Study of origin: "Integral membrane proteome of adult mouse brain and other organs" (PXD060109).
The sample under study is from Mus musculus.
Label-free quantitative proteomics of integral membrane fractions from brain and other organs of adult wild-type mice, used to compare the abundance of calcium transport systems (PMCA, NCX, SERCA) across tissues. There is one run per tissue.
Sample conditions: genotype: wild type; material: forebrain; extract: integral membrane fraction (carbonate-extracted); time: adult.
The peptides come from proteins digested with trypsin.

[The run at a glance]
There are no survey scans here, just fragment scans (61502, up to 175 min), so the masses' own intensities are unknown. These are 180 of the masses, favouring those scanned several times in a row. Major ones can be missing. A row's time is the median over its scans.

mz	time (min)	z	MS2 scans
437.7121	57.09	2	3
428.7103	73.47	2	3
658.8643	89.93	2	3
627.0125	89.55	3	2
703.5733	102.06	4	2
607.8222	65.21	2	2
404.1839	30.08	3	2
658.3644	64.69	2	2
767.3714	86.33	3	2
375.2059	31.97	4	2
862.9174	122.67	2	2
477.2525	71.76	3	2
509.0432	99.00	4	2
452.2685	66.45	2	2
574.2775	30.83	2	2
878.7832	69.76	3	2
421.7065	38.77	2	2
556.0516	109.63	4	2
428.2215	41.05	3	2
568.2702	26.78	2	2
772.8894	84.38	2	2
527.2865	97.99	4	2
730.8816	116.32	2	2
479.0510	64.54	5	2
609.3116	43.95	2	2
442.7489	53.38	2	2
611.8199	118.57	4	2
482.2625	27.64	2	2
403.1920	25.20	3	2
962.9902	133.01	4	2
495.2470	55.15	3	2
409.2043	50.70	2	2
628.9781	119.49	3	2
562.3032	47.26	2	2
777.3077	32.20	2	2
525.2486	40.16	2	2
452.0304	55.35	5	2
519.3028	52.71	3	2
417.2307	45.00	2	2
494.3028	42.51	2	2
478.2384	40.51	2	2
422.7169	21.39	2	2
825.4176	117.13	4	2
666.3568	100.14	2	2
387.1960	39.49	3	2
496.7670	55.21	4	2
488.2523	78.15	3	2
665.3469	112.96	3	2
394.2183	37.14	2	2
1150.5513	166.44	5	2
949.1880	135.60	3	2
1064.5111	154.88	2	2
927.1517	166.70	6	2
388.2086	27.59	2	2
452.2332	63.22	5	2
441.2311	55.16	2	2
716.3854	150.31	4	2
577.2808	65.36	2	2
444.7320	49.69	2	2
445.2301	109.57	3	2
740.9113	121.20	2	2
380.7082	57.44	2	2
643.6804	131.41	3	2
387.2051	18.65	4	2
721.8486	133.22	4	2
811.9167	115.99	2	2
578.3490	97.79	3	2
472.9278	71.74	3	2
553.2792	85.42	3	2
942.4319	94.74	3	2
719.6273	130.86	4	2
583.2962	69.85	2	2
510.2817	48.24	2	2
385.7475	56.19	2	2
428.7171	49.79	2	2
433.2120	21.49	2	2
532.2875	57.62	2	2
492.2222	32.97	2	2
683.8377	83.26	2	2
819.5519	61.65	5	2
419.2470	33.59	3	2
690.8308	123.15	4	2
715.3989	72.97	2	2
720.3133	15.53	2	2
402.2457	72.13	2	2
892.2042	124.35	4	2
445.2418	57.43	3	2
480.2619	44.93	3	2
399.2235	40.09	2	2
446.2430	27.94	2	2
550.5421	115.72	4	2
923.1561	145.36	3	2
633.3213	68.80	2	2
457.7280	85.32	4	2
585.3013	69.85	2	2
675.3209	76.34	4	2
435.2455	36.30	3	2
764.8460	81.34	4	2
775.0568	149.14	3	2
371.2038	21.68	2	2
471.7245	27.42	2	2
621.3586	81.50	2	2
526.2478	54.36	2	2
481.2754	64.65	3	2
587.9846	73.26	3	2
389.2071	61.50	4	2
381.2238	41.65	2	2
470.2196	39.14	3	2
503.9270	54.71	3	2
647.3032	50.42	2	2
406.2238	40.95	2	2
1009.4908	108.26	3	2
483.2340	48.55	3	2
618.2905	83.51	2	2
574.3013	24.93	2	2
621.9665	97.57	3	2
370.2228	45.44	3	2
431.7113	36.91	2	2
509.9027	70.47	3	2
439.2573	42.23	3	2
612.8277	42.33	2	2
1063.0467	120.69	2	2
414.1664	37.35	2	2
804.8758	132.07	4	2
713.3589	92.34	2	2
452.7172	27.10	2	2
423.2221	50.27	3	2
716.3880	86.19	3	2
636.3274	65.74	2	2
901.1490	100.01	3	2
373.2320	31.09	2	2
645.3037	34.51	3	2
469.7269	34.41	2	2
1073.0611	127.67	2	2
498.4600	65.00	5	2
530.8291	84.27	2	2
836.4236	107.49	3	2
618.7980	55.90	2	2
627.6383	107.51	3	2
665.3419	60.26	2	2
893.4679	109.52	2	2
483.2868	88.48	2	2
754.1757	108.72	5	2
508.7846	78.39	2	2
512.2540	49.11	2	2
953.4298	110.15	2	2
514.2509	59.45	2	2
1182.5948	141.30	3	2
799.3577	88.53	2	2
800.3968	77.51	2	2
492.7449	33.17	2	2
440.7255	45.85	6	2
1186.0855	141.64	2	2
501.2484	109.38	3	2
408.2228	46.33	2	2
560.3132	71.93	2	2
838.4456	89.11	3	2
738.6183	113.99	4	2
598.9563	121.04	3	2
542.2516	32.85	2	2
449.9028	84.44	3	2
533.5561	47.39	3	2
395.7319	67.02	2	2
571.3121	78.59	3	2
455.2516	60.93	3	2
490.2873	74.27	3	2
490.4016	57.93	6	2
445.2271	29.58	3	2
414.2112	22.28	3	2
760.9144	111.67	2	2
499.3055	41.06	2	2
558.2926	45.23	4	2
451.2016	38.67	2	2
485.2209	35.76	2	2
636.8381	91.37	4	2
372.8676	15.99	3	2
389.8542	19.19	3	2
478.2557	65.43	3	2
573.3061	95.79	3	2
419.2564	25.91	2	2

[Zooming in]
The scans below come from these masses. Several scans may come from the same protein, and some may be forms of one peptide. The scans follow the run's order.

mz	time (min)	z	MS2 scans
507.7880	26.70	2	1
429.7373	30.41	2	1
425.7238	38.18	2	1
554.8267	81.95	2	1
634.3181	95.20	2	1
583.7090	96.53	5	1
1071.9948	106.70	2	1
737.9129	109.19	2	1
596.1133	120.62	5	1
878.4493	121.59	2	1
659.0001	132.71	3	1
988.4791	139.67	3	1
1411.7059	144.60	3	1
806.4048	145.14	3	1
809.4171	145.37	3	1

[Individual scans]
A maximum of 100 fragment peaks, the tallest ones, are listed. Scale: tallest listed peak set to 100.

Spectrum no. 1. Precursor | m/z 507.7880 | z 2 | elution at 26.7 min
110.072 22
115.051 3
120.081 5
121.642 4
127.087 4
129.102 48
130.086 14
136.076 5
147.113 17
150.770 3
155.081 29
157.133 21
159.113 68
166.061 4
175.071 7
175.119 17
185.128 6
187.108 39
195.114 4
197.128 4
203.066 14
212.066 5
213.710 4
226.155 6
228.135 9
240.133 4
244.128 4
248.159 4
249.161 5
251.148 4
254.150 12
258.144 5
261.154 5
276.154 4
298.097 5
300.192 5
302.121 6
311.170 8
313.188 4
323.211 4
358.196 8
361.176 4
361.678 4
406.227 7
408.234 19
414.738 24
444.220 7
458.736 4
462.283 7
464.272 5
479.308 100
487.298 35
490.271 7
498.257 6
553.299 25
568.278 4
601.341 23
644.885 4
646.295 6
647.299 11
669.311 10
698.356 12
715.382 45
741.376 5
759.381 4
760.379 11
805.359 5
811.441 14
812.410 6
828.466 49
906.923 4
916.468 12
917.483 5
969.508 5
Fragment assignments: {"y1+": 175.119, "y4+": 487.298, "y5+": 601.341, "y6+": 715.382, "y6++": 358.196, "y7+": 828.466, "y7++": 414.738, "y8++": 464.272, "b2+": 187.108, "b3+": 300.192, "y6-NH3+": 698.356, "y7-NH3+": 811.441, "y7-NH3++": 406.227, "a2+": 159.113, "internal PSK": 313.188}
Hits: {"SVLNNPSKR": 0.99}

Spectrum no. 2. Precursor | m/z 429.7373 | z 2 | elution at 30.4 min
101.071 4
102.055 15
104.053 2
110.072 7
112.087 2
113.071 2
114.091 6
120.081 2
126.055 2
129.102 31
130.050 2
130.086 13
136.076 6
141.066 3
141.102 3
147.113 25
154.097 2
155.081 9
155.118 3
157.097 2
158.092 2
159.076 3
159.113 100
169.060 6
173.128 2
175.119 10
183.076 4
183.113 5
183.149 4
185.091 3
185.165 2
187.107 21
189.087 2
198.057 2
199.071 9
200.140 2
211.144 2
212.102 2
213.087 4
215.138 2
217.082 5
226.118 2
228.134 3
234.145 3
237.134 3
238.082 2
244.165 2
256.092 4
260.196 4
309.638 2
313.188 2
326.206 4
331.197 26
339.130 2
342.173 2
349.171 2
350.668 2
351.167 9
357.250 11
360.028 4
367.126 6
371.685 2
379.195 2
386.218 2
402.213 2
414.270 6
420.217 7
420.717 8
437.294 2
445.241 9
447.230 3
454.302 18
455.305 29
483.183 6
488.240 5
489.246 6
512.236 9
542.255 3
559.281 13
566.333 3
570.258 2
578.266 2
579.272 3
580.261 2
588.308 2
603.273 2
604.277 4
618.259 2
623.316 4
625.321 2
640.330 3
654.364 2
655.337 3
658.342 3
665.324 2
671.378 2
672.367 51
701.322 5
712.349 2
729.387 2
Against scan 1, this peptide measures about 156.10 Da lighter. The peaks in common include scan 1's b2+. Shifted by that mass, divided by the ion's charge: scan 1's y4+ to 331.197 (y3+ here), y5+ to 445.241 (y4+ here), y6+ to 559.281 (y5+ here), y7+ to 672.367 (y6+ here), y8++ to 386.218 (y7++ here).
Fragment assignments: {"y1+": 147.113, "y2+": 234.145, "y3+": 331.197, "y4+": 445.241, "y5+": 559.281, "y6+": 672.367, "y7++": 386.218, "b2+": 187.107, "b6+": 625.321, "y1-H2O+": 129.102, "y1-NH3+": 130.086, "y3-H2O+": 313.188, "y5-NH3+": 542.255, "y6-H2O+": 654.364, "y6-NH3+": 655.337, "a2+": 159.113, "internal PS-CO": 157.097, "internal PS": 185.091, "internal LN-CO": 200.140, "internal NP": 212.102, "internal LN": 228.134}
Hits: {"SVLNNPSK": 0.99}

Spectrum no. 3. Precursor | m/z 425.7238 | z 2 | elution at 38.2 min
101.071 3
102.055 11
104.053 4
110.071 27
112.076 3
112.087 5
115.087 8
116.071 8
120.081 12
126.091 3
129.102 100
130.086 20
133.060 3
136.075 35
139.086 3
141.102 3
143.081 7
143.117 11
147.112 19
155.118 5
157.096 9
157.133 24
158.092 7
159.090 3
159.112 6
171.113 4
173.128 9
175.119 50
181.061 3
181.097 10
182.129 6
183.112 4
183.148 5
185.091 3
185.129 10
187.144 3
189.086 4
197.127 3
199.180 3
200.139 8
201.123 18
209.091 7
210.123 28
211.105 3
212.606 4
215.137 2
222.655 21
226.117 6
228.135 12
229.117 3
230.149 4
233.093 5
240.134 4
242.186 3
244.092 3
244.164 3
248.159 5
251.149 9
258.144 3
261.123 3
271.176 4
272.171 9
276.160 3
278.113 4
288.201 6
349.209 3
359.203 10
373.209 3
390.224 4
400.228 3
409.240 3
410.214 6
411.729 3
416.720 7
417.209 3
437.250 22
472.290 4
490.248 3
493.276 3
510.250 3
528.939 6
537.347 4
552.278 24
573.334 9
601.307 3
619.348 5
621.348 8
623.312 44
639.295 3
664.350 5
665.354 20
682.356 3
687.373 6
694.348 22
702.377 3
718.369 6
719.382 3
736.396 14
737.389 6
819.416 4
Fragment assignments: {"y1+": 175.119, "y3+": 437.250, "y4+": 552.278, "y5+": 623.312, "y6+": 694.348, "b1+": 157.096, "b2+": 228.135, "y1-NH3+": 158.092, "b2-H2O+": 210.123, "b2-NH3+": 211.105, "a1+": 129.102, "a2+": 200.139, "a3+": 271.176, "prec-H2O++": 416.720, "prec-NH3++": 417.209, "internal AA-CO": 115.087, "internal AA": 143.081, "immonium R-NH3": 112.087, "immonium Y": 136.075}
Hits: {"(fo)-KAADYVR": 0.45, "K(fo)AADYVR": 0.40}
Localization is not certain.

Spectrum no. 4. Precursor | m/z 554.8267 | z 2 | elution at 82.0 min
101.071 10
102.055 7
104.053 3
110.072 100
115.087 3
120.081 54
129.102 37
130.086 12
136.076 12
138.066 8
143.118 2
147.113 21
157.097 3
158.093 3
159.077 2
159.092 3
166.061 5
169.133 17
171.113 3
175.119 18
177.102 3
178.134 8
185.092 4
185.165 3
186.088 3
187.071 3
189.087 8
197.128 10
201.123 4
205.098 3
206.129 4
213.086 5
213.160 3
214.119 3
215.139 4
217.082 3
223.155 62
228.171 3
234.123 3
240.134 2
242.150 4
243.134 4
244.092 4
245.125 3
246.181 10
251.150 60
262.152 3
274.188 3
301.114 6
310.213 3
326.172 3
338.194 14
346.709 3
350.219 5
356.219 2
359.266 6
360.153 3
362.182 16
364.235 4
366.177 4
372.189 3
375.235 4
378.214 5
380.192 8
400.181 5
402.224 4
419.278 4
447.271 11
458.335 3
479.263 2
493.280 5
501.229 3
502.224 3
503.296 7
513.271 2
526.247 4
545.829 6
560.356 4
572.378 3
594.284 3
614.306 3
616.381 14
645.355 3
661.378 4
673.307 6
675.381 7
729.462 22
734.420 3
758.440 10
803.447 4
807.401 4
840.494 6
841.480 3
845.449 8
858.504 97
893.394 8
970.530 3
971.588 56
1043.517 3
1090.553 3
Fragment assignments: {"y1+": 175.119, "y2+": 262.152, "y3+": 375.235, "y4+": 503.296, "y5+": 616.381, "y6+": 729.462, "y7+": 858.504, "y8+": 971.588, "b2+": 251.150, "b3+": 380.192, "b4+": 493.280, "b6+": 734.420, "y1-NH3+": 158.093, "y2-NH3+": 245.125, "y7-H2O+": 840.494, "y7-NH3+": 841.480, "b3-H2O+": 362.182, "a2+": 223.155, "internal LS": 201.123, "internal LE-CO": 215.139, "internal LQ": 242.150, "internal LE": 243.134, "internal LEI": 356.219, "immonium Q": 101.071, "immonium E": 102.055, "immonium H": 110.072}
Hits: {"HLEILQLSR": 0.99}

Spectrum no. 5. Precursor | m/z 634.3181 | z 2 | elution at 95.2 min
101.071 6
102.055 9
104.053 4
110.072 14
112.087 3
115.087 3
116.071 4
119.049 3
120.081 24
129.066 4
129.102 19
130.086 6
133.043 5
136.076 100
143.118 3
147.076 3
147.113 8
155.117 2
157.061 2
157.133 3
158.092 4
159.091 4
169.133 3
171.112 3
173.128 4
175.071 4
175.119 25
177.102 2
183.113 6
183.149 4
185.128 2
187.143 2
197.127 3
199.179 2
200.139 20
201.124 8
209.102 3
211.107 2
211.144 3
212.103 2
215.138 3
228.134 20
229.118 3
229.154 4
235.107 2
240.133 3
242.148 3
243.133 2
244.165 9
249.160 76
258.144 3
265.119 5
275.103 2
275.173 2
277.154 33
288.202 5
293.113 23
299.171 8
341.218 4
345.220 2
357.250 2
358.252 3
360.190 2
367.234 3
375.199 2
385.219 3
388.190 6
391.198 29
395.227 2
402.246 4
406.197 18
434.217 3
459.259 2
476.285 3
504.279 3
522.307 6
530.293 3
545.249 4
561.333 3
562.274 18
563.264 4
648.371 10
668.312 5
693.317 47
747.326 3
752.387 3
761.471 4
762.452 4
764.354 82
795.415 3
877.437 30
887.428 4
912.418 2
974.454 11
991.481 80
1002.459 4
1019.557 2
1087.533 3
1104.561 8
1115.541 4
Fragment assignments: {"y1+": 175.119, "y2+": 288.202, "y3+": 402.246, "y4+": 562.274, "y5+": 693.317, "y6+": 764.354, "y7+": 877.437, "y8+": 991.481, "y9+": 1104.561, "b2+": 277.154, "b3+": 391.198, "b4+": 504.279, "y1-NH3+": 158.092, "y3-NH3+": 385.219, "y4-NH3+": 545.249, "y6-NH3+": 747.326, "y8-NH3+": 974.454, "y9-NH3+": 1087.533, "a2+": 249.160, "a4+": 476.285, "internal LA-CO": 157.133, "internal LA": 185.128, "internal LN-CO": 200.139, "internal LN": 228.134, "internal NLA": 299.171, "internal LNL": 341.218, "immonium M": 104.053, "immonium R-NH3": 112.087, "immonium C(cam)": 133.043, "immonium Y": 136.076}
Hits: {"YLNLAMC(cam)NLR": 0.99}

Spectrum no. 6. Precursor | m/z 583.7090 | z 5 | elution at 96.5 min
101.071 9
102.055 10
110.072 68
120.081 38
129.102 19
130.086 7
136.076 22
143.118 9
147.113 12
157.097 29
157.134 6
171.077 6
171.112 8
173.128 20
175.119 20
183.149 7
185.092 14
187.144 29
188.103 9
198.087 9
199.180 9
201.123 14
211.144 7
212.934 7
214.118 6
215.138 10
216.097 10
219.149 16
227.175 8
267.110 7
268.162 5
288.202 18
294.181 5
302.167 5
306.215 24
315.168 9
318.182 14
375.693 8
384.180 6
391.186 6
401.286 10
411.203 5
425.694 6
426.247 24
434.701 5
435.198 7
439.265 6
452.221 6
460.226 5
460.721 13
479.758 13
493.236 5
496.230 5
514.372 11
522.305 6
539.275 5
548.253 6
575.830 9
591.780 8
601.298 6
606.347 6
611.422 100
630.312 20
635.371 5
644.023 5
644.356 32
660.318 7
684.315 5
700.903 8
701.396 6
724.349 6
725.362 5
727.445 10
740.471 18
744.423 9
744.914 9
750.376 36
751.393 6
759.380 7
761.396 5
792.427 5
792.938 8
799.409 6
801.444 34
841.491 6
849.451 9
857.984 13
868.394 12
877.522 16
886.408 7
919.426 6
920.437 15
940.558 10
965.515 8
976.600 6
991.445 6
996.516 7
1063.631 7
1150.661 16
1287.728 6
Fragment assignments: {"y1+": 175.119, "y2+": 288.202, "y3+": 401.286, "y4+": 514.372, "y5+": 611.422, "y5++": 306.215, "y6+": 740.471, "y7+": 877.522, "y7++": 439.265, "y8+": 976.600, "y9+": 1063.631, "y10+": 1150.661, "y10++": 575.830, "y11+": 1287.728, "y11++": 644.356, "y12++": 700.903, "y13++": 744.423, "y14++": 801.444, "y15++": 857.984, "y17++": 965.515, "y17+++": 644.023, "b2+": 185.092, "b6+": 684.315, "b8+": 886.408, "b9++": 493.236, "y14-H2O++": 792.427, "y14-NH3++": 792.938, "b7-H2O++": 384.180, "b8-H2O+": 868.394, "b8-H2O++": 434.701, "b8-NH3++": 435.198, "b11-H2O++": 591.780, "a2+": 157.097, "internal TV-CO": 173.128, "internal PL-CO": 183.149, "internal TI-CO": 187.144, "internal NT-CO": 188.103, "internal NT-H2O": 198.087, "internal LL-CO": 199.180, "internal TV": 201.123, "internal PL": 211.144, "internal VN": 214.118, "internal TI": 215.138, "internal NT": 216.097, "internal LL": 227.175, "internal HE": 267.110, "internal TVN": 315.168, "internal PFNH": 496.230, "immonium E": 102.055, "immonium H": 110.072, "immonium F": 120.081}
Hits: {"SPFNHTTTVNTINSIHSSVHEPLLIR": 0.99}
Likely co-fragmented peptide: AVFVPDIYSR (2+), giving b2+ 171.112, b3+ 318.182, y6+ 750.376, y7+ 849.451, y8+ 996.516

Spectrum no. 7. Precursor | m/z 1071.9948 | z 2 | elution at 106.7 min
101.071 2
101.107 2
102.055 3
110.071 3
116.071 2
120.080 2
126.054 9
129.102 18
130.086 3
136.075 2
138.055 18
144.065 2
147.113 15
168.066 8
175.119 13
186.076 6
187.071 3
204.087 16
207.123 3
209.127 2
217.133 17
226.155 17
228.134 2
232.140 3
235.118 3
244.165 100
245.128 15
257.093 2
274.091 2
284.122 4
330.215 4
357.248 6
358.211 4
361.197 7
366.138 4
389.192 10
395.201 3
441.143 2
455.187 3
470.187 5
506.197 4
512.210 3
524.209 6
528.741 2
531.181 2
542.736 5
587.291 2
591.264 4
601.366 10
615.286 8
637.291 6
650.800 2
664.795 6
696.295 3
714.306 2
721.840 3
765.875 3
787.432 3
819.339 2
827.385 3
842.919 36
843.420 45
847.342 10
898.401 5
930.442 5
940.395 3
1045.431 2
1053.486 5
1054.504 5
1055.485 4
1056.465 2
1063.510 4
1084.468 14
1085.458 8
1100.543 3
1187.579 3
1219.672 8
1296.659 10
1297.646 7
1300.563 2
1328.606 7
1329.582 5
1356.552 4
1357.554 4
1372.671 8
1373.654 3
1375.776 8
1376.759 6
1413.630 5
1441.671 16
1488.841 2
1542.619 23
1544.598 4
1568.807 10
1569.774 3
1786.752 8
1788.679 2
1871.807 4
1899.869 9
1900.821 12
Fragment assignments: {"y1+": 147.113, "y2+": 244.165, "y3+": 357.248, "y5+": 601.366, "y7+": 787.432, "y12+": 1296.659, "y14++": 765.875, "y16++": 842.919, "b2+": 257.093, "b8+": 847.342, "b13+": 1356.552, "b15+": 1542.619, "b17+": 1786.752, "y1-H2O+": 129.102, "y1-NH3+": 130.086, "y2-H2O+": 226.155, "y15-H2O+": 1569.774, "b4-H2O+": 441.143, "internal EPG": 284.122, "internal PFI": 358.211, "internal PGPH": 389.192, "internal PGEGE": 470.187, "internal PGPHPE": 615.286, "immonium K": 101.107, "immonium E": 102.055, "immonium H": 110.071, "immonium F": 120.080, "y16++ isotope": 843.420, "b13+ isotope": 1357.554}
Hits: {"C(pyrocam)LSDPGPHPEPGEGEPFIPK": 0.40}

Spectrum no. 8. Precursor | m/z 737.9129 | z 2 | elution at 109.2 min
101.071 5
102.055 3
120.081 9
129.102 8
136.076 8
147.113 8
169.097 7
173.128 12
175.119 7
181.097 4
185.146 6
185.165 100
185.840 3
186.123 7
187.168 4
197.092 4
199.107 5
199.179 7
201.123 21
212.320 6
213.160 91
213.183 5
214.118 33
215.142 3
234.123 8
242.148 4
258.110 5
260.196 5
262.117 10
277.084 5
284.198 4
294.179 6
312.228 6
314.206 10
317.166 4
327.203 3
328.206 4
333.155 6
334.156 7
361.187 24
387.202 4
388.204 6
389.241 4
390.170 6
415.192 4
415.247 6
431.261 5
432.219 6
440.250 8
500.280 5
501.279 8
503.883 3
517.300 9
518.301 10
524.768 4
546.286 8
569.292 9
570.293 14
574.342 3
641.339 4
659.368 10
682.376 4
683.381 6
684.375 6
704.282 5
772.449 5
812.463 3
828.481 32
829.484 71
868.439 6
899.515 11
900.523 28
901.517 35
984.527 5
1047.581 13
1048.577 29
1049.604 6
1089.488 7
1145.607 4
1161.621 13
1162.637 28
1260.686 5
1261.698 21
Fragment assignments: none made
Hits: no peptide assigned
Seems to contain ions of: VIVNFAPTIQEIK (2+), giving y1+ 147.113, b2+ 213.160, y2+ 260.196, b3+ 312.228, y3+ 389.241, y4+ 517.300, y7+ 828.481, y8+ 899.515

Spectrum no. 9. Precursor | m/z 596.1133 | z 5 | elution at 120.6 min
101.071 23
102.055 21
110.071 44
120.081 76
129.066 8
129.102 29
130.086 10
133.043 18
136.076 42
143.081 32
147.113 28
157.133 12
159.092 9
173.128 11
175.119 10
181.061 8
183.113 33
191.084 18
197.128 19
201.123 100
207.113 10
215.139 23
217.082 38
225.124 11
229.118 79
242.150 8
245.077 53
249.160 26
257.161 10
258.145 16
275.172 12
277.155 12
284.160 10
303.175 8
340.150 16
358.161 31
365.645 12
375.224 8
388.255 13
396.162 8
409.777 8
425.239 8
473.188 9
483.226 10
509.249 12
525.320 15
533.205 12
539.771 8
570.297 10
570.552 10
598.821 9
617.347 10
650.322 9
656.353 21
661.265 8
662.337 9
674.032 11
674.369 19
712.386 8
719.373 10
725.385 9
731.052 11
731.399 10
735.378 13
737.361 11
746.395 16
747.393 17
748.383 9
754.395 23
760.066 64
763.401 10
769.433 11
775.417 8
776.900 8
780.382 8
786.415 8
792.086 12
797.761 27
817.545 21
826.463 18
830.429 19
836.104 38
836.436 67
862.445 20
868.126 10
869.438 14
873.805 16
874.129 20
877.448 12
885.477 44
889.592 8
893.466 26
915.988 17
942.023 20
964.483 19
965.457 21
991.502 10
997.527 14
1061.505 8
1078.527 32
Fragment assignments: {"y1+": 147.113, "y2+": 275.172, "y3+": 388.255, "y4+": 525.320, "y5+": 656.353, "y6+": 769.433, "y7+": 826.463, "y16++": 885.477, "y17++": 942.023, "y18+++": 674.032, "y20+++": 731.052, "y21+++": 760.066, "y22+++": 797.761, "y23+++": 836.104, "y24+++": 873.805, "b2+": 229.118, "b3+": 358.161, "y1-H2O+": 129.102, "y1-NH3+": 130.086, "y2-H2O+": 257.161, "y2-NH3+": 258.145, "b3-H2O+": 340.150, "a2+": 201.123, "internal SGNH": 396.162, "internal DELD": 473.188, "immonium Q": 101.071, "immonium E": 102.055, "immonium H": 110.071, "immonium F": 120.081, "y18+++ isotope": 674.369, "y23+++ isotope": 836.436}
Hits: {"LDELDLSGNHLSAIRPGSFQGLMHLQK": 0.99}

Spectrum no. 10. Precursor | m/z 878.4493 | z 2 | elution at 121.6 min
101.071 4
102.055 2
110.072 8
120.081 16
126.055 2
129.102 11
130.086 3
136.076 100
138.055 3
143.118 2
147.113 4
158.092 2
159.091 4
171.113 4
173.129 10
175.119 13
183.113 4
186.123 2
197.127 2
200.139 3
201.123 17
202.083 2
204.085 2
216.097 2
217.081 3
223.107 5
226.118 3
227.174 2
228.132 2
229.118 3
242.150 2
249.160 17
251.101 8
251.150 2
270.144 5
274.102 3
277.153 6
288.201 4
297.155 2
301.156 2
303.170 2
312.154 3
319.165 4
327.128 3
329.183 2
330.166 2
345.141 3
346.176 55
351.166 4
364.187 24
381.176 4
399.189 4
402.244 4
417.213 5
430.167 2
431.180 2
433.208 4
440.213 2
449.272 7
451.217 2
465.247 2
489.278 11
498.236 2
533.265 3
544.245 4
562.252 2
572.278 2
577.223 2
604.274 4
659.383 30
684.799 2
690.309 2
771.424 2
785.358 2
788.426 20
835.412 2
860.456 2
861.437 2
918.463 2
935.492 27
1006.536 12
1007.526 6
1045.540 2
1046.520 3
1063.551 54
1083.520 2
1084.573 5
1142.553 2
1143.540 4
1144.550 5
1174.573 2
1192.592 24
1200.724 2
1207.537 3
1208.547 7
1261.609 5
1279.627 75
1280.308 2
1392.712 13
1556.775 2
Fragment assignments: {"y1+": 175.119, "y2+": 288.201, "y3+": 402.244, "y4+": 489.278, "y6+": 659.383, "y7+": 788.426, "y8+": 935.492, "y9+": 1006.536, "y10+": 1063.551, "y11+": 1192.592, "y12+": 1279.627, "y13+": 1392.712, "b2+": 201.123, "b3+": 364.187, "y1-NH3+": 158.092, "y8-NH3+": 918.463, "y10-H2O+": 1045.540, "y10-NH3+": 1046.520, "y12-H2O+": 1261.609, "b2-H2O+": 183.113, "b3-H2O+": 346.176, "a2+": 173.129, "internal GL-CO": 143.118, "internal GL": 171.113, "internal NL-CO": 200.139, "internal SN": 202.083, "internal SE": 217.081, "internal SY-CO": 223.107, "internal NL": 228.132, "internal YI-CO": 249.160, "internal SY": 251.101, "internal SEG": 274.102, "internal YI": 277.153, "internal ISE-H2O": 312.154, "internal ISE": 330.166, "internal SEGA": 345.141, "internal SYIS": 451.217, "immonium E": 102.055, "immonium F": 120.081, "immonium Y": 136.076}
Hits: {"LSYISEGAFEGLSNLR": 0.99}

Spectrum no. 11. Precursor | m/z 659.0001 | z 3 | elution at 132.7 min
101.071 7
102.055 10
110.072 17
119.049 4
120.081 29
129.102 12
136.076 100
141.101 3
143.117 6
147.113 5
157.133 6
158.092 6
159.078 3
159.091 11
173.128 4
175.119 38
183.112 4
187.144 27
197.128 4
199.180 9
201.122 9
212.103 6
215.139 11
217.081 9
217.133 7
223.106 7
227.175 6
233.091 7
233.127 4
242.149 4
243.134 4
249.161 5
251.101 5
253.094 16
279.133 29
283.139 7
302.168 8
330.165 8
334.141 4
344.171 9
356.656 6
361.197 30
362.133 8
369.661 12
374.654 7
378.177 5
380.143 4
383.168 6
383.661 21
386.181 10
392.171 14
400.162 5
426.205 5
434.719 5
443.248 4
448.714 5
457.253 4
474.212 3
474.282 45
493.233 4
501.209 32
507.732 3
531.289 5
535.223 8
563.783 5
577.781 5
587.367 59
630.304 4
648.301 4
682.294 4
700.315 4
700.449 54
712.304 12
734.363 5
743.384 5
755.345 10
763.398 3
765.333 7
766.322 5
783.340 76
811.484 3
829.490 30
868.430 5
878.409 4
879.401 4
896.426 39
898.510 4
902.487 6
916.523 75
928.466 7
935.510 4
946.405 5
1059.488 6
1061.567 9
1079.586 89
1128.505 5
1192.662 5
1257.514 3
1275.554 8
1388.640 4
Fragment assignments: none made
Hits: unassigned

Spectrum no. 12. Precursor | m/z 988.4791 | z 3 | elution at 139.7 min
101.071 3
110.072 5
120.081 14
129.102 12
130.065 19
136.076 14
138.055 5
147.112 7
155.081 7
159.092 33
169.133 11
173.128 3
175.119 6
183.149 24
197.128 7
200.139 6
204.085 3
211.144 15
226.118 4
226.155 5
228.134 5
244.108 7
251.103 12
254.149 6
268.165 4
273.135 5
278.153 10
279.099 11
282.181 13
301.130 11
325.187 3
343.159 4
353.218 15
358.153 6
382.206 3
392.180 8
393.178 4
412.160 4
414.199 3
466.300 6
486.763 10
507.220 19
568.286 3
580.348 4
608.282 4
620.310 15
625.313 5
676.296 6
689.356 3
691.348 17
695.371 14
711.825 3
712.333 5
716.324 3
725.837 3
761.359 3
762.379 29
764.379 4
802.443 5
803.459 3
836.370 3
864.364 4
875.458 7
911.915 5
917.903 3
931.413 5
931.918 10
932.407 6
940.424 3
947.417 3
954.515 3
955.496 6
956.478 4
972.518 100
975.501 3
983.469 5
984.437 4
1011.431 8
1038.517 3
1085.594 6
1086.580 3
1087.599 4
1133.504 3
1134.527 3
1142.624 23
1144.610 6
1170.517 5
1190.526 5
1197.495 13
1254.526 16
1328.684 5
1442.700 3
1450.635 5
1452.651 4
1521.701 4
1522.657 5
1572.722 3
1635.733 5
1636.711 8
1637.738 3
Fragment assignments: {"y1+": 147.112, "y2+": 278.153, "y3+": 393.178, "y4+": 507.220, "y5+": 620.310, "y6+": 691.348, "y7+": 762.379, "y8+": 875.458, "y9+": 972.518, "y9++": 486.763, "y10+": 1085.594, "y11+": 1142.624, "y12+": 1328.684, "b2+": 279.099, "b3+": 392.180, "b7+": 864.364, "b8+": 1011.431, "b9+": 1197.495, "b10+": 1254.526, "b11++": 676.296, "b12+": 1450.635, "b12++": 725.837, "b13+": 1521.701, "b13++": 761.359, "b14+": 1635.733, "y1-H2O+": 129.102, "y9-H2O+": 954.515, "y9-NH3+": 955.496, "b9-CH4SO+": 1133.504, "b10-CH4SO+": 1190.526, "b16-NH3++": 931.413, "a2+": 251.103, "internal GP": 155.081, "internal PV-CO": 169.133, "internal LP-CO": 183.149, "internal PV": 197.128, "internal IN-CO": 200.139, "internal LP": 211.144, "internal IN": 228.134, "internal WG": 244.108, "internal GPV": 254.149, "internal PVA": 268.165, "internal NW-CO": 273.135, "internal PIA": 282.181, "internal NW": 301.130, "internal GPVA": 325.187, "internal IND": 343.159, "internal PIAA": 353.218, "internal NWG": 358.153, "internal PVAN": 382.206, "internal AIND": 414.199, "internal PIAAI": 466.300, "internal PVANW": 568.286, "internal PIAAIN": 580.348, "internal PVANWG": 625.313, "immonium H": 110.072, "immonium F": 120.081, "immonium Y": 136.076, "immonium W": 159.092, "b16-NH3++ isotope": 931.918}
Hits: {"DYLM(ox)STHFWGPVANWGLPIAAINDMK": 0.99}

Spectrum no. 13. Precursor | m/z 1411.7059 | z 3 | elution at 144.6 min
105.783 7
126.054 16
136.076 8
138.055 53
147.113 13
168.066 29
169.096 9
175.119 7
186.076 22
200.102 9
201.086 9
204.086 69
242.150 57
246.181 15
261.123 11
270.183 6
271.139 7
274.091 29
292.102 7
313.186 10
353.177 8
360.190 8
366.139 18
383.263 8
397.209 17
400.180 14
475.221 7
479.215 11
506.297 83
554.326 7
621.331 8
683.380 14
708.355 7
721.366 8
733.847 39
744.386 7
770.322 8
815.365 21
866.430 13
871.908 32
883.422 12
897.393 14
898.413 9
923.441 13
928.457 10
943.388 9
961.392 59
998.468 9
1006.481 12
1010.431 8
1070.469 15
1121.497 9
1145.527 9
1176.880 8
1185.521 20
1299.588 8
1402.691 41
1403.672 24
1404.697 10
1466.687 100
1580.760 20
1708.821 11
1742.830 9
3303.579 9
Fragment assignments: none made
Hits: unidentified

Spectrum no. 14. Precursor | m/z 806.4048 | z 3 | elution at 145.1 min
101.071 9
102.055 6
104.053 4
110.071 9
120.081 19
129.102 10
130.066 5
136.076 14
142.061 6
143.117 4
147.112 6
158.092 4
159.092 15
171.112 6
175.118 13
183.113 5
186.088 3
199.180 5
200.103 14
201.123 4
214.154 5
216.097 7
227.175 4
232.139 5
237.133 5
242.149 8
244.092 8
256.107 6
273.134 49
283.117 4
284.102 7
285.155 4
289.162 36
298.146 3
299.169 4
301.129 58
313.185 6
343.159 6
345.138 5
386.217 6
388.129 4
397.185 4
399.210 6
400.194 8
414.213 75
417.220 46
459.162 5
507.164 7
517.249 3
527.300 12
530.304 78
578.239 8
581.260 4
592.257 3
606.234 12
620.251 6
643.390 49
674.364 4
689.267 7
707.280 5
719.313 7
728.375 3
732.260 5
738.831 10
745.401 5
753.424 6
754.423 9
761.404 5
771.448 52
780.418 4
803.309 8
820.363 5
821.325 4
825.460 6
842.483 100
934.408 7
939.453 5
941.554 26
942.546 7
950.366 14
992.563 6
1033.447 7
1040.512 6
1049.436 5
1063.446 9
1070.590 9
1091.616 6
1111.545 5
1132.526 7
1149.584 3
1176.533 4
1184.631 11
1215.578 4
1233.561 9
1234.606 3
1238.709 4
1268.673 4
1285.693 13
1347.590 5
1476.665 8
Fragment assignments: {"y1+": 175.118, "y2+": 232.139, "y3+": 289.162, "y4+": 417.220, "y5+": 530.304, "y6+": 643.390, "y7+": 771.448, "y8+": 842.483, "y9+": 941.554, "y10+": 1070.590, "y11+": 1184.631, "y12+": 1285.693, "y14++": 761.404, "b2+": 301.129, "b3+": 414.213, "b4+": 527.300, "b5+": 674.364, "b6+": 745.401, "b8+": 1033.447, "b9+": 1132.526, "b10+": 1233.561, "b11+": 1347.590, "b12+": 1476.665, "b12++": 738.831, "y1-NH3+": 158.092, "y4-H2O+": 399.210, "y4-NH3+": 400.194, "y7-NH3+": 754.423, "y8-NH3+": 825.460, "y12-NH3+": 1268.673, "b2-H2O+": 283.117, "b2-NH3+": 284.102, "b3-NH3+": 397.185, "b6-NH3+": 728.375, "b10-H2O+": 1215.578, "a2+": 273.134, "a3+": 386.217, "internal VA-CO": 143.117, "internal VA": 171.112, "internal VT-H2O": 183.113, "internal QG": 186.088, "internal LL-CO": 199.180, "internal AQ": 200.103, "internal VT": 201.123, "internal QL-CO": 214.154, "internal TN": 216.097, "internal LL": 227.175, "internal HV": 237.133, "internal QL": 242.149, "internal NE": 244.092, "internal VAQ": 299.169, "internal AQL": 313.185, "internal NEV": 343.159, "internal TNE": 345.138, "internal C(triox)HV": 388.129, "internal AC(triox)HV": 459.162, "internal FAC(triox)H": 507.164, "immonium Q": 101.071, "immonium E": 102.055, "immonium H": 110.071, "immonium F": 120.081, "immonium W": 159.092}
Hits: {"NWLLFAC(triox)HVTNEVAQLIQGGR": 0.90}

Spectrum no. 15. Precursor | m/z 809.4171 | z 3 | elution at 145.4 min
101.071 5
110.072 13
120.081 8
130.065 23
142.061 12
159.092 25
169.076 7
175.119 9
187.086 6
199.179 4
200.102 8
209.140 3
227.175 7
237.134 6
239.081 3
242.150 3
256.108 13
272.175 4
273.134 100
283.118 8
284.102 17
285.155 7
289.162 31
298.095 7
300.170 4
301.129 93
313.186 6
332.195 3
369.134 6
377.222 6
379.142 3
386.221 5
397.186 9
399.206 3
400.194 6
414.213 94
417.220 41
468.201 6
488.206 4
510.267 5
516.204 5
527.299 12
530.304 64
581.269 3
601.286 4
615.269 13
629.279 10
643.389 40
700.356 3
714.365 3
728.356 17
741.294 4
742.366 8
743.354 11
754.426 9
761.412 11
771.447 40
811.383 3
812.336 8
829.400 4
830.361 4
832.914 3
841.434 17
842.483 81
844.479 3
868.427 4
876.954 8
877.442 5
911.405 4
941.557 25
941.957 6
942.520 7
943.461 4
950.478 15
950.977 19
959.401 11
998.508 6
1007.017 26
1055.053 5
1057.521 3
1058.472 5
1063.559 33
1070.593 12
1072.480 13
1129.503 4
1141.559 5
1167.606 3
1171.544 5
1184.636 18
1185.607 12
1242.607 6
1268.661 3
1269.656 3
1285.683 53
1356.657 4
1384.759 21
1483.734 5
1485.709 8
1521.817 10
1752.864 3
Relative to scan 14, the neutral mass is about 9.04 Da heavier. The peaks in common include scan 14's y6+, y7+, y8+, y9+, y10+, y11+, y12+ and y14++. Shifted by that mass, divided by the ion's charge: that scan's b9+ to 1141.559, b10+ to 1242.607, b11+ to 1356.657, b12+ to 1485.709, b12++ to 743.354.
Fragment assignments: {"y1+": 175.119, "y3+": 289.162, "y4+": 417.220, "y5+": 530.304, "y6+": 643.389, "y7+": 771.447, "y7++": 386.221, "y8+": 842.483, "y9+": 941.557, "y10+": 1070.593, "y11+": 1184.636, "y12+": 1285.683, "y13+": 1384.759, "y14+": 1521.817, "y14++": 761.412, "y15++": 841.434, "y16+": 1752.864, "y16++": 876.954, "y17++": 950.478, "y18++": 1007.017, "y19++": 1063.559, "b2+": 301.129, "b3+": 414.213, "b4+": 527.299, "b9+": 1141.559, "b10+": 1242.607, "b11+": 1356.657, "b12+": 1485.709, "b12++": 743.354, "y4-NH3+": 400.194, "y7-NH3+": 754.426, "y11-NH3+": 1167.606, "y12-NH3+": 1268.661, "y15-NH3++": 832.914, "y16-NH3++": 868.427, "y17-NH3++": 941.957, "y18-NH3++": 998.508, "y19-NH3++": 1055.053, "b2-H2O+": 283.118, "b2-NH3+": 284.102, "b3-NH3+": 397.186, "b4-NH3+": 510.267, "a2+": 273.134, "internal LL-CO": 199.179, "internal AQ": 200.102, "internal HV-CO": 209.140, "internal LL": 227.175, "internal HV": 237.134, "internal QL": 242.150, "internal WL-CO": 272.175, "internal C(cam)H": 298.095, "internal WL": 300.170, "internal AQL": 313.186, "internal LFA": 332.195, "internal AC(cam)H": 369.134, "internal FAC(cam)": 379.142, "internal AC(cam)HV": 468.201, "internal FAC(cam)H": 516.204, "immonium Q": 101.071, "immonium H": 110.072, "immonium F": 120.081, "immonium W": 159.092, "y17++ isotope": 950.977, "y12-NH3+ isotope": 1269.656}
Hits: {"NWLLFAC(cam)HVTNEVAQLIQGGR": 0.99}

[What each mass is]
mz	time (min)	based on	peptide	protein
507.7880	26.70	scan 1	SVLNNPSKR	Cacnb4
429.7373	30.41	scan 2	SVLNNPSK	Cacnb4 (or a close relative)
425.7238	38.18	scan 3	(fo)-KAADYVR (site uncertain)	Mpc1
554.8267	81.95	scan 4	HLEILQLSR	Lrrc4c
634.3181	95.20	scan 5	YLNLAMC(cam)NLR	Lrrc4c
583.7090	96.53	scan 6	SPFNHTTTVNTINSIHSSVHEPLLIR	Lrrc4c
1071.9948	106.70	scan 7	C(pyrocam)LSDPGPHPEPGEGEPFIPK (only a guess)	Slc9a1, if the peptide is right
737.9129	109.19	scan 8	unknown	-
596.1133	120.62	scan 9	LDELDLSGNHLSAIRPGSFQGLMHLQK	Lrrc4c
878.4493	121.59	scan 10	LSYISEGAFEGLSNLR	Lrrc4c
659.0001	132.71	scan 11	unknown	-
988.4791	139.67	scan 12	DYLM(ox)STHFWGPVANWGLPIAAINDMK	Mpc1
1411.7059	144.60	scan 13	unknown	-
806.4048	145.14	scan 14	NWLLFAC(triox)HVTNEVAQLIQGGR	Mpc1
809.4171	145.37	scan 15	NWLLFAC(cam)HVTNEVAQLIQGGR	Mpc1

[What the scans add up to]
- Scans 1 and 2: 2 peptides of Voltage-dependent L-type calcium channel subunit beta-4 (Cacnb4, Q8R0S4). These scans cover residues 268-276 of its 519 residues. 1 of the peptides could also come from a close relative.
- Scans 3, 12, 14 and 15: 3 peptides of Mitochondrial pyruvate carrier 1 (Mpc1, P63030). These scans cover residues 8-14, 20-45 and 77-97 of its 109 residues.
- Scans 4, 5, 6, 9 and 10: 5 peptides of Leucine-rich repeat-containing protein 4C (Lrrc4c, Q8C031). These scans cover residues 101-109, 185-210, 221-247 and 603-628 of its 640 residues.